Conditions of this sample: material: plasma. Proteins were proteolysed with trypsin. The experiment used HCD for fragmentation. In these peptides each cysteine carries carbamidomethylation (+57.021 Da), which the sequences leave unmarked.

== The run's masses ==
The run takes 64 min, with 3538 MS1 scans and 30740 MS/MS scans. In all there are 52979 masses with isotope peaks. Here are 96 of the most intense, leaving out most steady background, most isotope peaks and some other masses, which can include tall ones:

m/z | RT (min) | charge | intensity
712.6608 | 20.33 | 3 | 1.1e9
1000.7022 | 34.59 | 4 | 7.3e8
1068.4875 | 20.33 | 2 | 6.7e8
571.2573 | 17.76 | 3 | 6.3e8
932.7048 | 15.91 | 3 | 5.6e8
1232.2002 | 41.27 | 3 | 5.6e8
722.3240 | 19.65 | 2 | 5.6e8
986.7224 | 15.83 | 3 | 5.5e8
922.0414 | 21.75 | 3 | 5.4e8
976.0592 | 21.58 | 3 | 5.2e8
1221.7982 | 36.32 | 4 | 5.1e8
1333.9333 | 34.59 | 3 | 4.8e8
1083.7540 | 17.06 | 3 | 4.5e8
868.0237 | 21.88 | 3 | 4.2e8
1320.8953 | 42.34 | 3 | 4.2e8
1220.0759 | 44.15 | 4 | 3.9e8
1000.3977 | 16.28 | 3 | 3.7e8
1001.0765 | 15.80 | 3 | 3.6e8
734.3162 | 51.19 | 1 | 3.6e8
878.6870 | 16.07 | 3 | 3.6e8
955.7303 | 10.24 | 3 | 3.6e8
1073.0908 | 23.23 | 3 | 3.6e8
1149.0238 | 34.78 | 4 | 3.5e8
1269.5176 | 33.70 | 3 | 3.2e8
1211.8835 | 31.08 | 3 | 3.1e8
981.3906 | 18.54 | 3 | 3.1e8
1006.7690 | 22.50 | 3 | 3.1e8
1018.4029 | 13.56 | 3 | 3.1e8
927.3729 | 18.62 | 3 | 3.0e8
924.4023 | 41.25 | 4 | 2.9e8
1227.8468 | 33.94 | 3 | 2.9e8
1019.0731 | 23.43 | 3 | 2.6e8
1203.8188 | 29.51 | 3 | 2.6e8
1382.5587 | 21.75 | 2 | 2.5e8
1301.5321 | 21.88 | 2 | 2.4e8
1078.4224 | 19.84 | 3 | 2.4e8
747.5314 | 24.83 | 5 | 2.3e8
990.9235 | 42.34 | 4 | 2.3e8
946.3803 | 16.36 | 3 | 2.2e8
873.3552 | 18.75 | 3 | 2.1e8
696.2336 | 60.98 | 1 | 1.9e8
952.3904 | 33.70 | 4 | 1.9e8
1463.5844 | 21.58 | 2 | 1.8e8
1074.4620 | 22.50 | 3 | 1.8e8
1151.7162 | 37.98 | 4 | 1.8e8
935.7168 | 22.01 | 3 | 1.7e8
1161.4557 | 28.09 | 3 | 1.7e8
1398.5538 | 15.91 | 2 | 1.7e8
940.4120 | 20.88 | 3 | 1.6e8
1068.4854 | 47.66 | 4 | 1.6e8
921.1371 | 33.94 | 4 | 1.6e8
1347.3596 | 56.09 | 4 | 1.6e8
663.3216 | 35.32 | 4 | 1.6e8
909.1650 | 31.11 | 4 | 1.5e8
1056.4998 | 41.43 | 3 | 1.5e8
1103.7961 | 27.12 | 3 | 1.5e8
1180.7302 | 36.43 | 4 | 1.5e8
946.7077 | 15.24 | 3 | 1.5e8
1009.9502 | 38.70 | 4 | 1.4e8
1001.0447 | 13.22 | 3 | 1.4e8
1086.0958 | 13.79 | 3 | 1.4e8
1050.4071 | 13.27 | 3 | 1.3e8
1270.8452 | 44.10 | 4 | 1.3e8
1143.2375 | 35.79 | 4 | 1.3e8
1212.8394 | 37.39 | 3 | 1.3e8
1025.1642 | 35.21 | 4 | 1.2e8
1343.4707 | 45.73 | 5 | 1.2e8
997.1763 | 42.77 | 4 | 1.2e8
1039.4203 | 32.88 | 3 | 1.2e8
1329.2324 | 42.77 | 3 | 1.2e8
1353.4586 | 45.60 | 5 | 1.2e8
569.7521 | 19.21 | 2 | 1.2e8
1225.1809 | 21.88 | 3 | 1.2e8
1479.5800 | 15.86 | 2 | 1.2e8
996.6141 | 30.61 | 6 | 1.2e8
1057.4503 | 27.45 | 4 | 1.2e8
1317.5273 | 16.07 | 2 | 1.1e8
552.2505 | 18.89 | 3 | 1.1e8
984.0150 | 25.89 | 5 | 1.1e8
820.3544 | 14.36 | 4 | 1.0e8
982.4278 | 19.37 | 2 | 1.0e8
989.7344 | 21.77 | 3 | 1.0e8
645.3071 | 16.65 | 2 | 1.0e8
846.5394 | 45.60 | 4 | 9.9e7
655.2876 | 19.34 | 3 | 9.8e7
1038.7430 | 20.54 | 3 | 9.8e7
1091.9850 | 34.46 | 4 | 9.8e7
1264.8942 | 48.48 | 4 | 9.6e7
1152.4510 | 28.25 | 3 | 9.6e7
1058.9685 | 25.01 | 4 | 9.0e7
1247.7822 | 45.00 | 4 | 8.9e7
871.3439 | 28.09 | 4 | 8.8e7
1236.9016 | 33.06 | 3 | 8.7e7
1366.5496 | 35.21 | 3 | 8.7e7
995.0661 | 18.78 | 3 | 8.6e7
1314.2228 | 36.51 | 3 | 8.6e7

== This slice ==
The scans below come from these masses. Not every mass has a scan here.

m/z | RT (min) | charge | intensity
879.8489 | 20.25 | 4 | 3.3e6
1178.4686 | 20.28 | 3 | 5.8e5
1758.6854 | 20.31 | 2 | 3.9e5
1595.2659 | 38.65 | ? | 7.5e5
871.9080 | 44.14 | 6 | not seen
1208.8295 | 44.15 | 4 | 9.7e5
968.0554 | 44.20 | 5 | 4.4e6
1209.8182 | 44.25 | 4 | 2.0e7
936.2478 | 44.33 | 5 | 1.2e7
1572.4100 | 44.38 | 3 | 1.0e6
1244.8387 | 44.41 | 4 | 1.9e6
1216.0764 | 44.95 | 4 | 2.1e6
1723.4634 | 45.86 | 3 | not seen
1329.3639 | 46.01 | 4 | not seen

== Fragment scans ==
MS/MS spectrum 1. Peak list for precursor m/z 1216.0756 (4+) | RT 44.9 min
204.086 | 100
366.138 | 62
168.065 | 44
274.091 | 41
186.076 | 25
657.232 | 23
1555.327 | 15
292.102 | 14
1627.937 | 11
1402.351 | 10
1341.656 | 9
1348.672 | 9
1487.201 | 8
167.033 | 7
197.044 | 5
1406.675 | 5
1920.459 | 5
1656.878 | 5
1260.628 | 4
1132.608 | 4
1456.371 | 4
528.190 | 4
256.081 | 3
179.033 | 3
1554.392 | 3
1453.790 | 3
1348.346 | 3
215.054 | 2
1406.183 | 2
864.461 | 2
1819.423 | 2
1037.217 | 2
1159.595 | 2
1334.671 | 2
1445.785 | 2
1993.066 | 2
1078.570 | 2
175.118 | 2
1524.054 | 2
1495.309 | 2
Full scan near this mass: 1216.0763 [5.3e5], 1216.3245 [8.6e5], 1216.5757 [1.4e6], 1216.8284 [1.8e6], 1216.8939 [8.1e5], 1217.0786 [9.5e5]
Proposed peptide: unidentified

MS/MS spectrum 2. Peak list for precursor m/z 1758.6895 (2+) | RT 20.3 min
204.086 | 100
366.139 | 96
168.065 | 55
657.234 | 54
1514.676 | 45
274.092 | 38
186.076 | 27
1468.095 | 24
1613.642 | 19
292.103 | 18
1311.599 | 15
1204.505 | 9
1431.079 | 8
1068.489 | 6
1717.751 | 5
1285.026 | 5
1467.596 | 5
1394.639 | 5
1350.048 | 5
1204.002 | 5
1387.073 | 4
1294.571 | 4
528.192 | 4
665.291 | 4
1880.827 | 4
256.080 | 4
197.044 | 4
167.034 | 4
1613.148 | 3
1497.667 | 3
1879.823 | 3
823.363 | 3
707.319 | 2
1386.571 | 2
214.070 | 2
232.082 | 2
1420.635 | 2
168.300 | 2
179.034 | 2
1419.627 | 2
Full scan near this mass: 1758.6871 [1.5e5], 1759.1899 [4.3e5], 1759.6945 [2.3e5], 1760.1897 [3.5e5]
Proposed peptide: unknown

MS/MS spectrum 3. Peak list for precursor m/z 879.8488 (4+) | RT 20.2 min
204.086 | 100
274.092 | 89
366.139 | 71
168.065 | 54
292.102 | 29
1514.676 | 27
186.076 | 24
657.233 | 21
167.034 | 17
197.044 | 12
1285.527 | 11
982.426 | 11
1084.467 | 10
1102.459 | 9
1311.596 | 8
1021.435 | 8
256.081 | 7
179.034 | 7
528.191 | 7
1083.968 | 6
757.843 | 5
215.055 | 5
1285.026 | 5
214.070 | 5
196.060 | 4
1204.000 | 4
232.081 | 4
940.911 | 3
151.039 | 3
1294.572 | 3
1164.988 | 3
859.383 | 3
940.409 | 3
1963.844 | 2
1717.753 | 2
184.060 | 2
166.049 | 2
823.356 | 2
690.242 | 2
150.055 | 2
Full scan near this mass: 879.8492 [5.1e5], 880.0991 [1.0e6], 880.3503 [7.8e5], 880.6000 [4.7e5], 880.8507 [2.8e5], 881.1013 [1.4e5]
Proposed peptide: no peptide assigned

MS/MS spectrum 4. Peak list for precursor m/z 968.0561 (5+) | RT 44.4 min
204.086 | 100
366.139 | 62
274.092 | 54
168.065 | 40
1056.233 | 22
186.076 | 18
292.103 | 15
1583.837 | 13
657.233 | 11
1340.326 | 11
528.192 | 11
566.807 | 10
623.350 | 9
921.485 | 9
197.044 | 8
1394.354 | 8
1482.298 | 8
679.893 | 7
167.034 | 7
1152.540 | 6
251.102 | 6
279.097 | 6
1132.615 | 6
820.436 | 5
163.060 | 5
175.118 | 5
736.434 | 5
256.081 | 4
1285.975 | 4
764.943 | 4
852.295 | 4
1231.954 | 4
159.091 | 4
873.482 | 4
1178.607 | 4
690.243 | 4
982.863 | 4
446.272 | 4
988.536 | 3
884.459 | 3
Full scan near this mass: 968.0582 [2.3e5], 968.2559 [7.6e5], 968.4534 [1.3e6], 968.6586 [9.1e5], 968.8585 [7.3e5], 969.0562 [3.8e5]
Proposed peptide: LSLHRPALEDLLLGSEAN[+1872.6505]LTCTLTGLR (0.90)
Matched peaks:
- HexNAc oxonium, 204.086
- HexHexNAc oxonium, 366.139
- NeuAc-H2O oxonium, 274.092
- HexNAc-2H2O oxonium, 168.065
- Y1(3+), 1056.233
- HexNAc-H2O oxonium, 186.076
- NeuAc oxonium, 292.103
- Y1(2+), 1583.837
- HexHexNAcNeuAc oxonium, 657.233
- Hex2HexNAc oxonium, 528.192
- b10(2+), 566.807
- b11(2+), 623.350
- y8, 921.485
- Y0(2+), 1482.298
- b12(2+), 679.893
- b10, 1132.615
- y7, 820.436
- y1, 175.118
- b13(2+), 736.434
- Y5(3+), 1285.975
- b14(2+), 764.943
- Y4(3+), 1231.954
- y4, 446.272
- Y0(3+), 988.536

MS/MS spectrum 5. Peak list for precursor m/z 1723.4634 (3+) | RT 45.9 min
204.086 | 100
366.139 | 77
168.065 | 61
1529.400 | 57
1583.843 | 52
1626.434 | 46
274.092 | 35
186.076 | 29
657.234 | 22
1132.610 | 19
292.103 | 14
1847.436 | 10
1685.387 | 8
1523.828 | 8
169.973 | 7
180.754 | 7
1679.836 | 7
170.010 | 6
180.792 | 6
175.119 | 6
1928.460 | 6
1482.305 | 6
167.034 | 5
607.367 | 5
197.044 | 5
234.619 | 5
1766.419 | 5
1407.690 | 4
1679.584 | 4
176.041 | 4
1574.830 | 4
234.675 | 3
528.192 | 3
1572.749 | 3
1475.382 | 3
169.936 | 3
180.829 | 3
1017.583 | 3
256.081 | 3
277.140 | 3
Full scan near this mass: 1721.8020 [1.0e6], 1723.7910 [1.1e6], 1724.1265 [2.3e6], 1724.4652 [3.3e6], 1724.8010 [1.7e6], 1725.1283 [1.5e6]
Proposed peptide: not identified

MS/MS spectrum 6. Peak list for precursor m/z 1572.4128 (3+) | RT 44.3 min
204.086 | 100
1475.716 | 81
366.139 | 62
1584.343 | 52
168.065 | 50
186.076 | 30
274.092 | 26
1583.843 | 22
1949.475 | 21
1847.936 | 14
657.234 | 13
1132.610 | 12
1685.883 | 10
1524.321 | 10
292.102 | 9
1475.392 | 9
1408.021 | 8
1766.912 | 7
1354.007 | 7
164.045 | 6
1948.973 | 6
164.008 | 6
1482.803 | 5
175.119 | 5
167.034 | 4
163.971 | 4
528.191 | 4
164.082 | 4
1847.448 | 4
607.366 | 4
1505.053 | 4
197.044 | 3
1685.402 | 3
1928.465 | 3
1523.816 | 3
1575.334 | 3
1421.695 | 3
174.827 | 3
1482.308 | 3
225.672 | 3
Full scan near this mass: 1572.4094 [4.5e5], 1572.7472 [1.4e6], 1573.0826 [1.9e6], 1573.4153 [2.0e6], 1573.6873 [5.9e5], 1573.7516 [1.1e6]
Proposed peptide: not identified

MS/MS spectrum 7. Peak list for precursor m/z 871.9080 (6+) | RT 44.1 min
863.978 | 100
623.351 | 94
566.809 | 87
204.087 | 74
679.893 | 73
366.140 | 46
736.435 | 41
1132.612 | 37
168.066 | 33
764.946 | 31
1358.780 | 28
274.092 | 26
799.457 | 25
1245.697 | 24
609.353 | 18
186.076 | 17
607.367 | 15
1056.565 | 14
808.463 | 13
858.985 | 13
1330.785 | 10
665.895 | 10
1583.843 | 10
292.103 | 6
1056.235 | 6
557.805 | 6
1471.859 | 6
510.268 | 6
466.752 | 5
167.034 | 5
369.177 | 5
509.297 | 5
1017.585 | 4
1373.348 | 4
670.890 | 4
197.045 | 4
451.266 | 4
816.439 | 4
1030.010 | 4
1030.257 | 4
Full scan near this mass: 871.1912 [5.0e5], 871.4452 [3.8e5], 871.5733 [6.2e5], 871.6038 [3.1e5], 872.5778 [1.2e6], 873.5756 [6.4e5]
Proposed peptide: unassigned

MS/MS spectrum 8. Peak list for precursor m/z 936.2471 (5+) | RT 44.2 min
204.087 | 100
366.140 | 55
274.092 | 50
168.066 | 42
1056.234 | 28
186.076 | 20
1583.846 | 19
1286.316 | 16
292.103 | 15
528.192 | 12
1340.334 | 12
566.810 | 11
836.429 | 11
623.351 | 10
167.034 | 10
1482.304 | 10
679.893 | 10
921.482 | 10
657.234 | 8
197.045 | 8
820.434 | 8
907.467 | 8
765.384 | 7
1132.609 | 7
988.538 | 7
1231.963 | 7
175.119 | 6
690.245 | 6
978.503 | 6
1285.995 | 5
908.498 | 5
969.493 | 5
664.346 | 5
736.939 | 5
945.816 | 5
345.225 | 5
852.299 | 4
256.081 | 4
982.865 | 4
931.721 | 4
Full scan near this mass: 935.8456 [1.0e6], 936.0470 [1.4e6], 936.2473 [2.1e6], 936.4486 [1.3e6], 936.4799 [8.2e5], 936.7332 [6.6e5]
Proposed peptide: LSLHRPALEDLLLGSEANLTCTLTGLR carrying about 1712 Da of N-glycan of unsettled composition, taking the precursor as the M+2 isotope peak (0.90)
Matched peaks:
- HexNAc oxonium, 204.087
- HexHexNAc oxonium, 366.140
- HexNAc-2H2O oxonium, 168.066
- Y1(3+), 1056.234
- HexNAc-H2O oxonium, 186.076
- Y1(2+), 1583.846
- Hex2HexNAc oxonium, 528.192
- b10(2+), 566.810
- b11(2+), 623.351
- Y0(2+), 1482.304
- b12(2+), 679.893
- y8, 921.482
- y7, 820.434
- b10, 1132.609
- Y0(3+), 988.538
- Y4(3+), 1231.963
- y1, 175.119
- b17(2+), 908.498
- y3, 345.225

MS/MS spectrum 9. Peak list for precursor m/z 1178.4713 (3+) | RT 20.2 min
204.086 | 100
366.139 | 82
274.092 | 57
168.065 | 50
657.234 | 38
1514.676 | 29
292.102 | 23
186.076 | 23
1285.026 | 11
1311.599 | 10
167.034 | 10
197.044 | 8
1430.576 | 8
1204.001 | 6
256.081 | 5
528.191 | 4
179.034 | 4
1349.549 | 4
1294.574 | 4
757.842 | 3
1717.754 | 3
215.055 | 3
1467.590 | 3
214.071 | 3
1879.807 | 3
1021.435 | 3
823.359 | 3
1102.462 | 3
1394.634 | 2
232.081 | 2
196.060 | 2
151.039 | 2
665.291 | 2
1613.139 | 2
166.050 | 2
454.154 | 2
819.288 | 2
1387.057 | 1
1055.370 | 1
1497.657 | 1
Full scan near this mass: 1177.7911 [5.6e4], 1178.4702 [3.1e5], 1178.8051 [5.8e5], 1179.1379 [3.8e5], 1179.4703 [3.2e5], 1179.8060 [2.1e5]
Proposed peptide: not identified

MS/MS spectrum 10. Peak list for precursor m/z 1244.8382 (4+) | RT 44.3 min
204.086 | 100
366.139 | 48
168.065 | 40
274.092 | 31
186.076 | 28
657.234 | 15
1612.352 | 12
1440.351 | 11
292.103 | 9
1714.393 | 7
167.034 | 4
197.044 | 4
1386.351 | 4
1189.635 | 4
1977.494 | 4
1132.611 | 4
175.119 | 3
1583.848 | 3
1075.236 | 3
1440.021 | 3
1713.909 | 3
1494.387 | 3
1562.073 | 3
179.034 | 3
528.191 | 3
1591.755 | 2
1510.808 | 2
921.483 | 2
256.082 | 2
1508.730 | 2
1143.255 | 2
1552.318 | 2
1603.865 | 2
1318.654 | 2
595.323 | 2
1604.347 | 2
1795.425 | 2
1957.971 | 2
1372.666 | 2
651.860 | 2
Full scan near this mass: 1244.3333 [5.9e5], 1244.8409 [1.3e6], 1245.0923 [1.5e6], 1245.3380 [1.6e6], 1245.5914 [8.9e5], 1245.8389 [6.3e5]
Proposed peptide: no peptide assigned

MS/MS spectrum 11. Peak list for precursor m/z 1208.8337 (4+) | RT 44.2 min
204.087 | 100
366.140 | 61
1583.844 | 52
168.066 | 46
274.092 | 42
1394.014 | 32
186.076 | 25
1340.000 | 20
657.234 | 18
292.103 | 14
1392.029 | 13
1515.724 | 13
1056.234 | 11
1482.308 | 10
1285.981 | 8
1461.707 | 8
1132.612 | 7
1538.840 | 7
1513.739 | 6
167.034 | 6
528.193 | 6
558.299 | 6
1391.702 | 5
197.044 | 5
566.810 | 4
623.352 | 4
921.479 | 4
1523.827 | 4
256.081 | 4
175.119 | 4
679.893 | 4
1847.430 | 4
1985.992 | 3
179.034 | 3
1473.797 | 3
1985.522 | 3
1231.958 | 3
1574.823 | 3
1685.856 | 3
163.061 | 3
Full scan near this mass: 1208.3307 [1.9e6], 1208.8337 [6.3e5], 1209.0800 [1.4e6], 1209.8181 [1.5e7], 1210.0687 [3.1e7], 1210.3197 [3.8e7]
Proposed peptide: not identified

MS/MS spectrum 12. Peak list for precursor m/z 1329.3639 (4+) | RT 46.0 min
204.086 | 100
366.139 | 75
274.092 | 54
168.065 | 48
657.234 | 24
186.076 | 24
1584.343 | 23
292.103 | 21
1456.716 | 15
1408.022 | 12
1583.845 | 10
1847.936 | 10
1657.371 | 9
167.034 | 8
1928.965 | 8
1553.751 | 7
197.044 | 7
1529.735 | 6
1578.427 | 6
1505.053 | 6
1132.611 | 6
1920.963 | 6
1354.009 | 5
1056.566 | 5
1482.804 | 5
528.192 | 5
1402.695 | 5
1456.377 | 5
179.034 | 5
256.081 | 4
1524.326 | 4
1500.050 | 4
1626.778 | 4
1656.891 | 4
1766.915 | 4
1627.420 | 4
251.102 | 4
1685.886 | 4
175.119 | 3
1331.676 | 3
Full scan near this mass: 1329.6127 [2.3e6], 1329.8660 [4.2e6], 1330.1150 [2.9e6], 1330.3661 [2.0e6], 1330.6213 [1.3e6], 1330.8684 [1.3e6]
Proposed peptide: not identified

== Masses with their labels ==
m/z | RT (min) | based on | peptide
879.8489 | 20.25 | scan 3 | unassigned
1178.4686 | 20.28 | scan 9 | unassigned
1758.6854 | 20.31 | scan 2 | unassigned
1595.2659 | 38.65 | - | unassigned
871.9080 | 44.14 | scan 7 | unassigned
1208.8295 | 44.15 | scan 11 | unassigned
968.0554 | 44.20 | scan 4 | LSLHRPALEDLLLGSEAN[+1872.6505]LTCTLTGLR
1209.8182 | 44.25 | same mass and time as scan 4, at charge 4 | LSLHRPALEDLLLGSEAN[+1872.6505]LTCTLTGLR
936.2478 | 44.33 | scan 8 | LSLHRPALEDLLLGSEANLTCTLTGLR plus an N-glycan near 1712 Da; its composition is open, taking the precursor as the M+2 isotope peak
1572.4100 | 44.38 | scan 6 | unassigned
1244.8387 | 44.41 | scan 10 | unassigned
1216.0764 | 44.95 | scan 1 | unassigned
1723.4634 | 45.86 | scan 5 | unassigned
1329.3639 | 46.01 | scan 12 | unassigned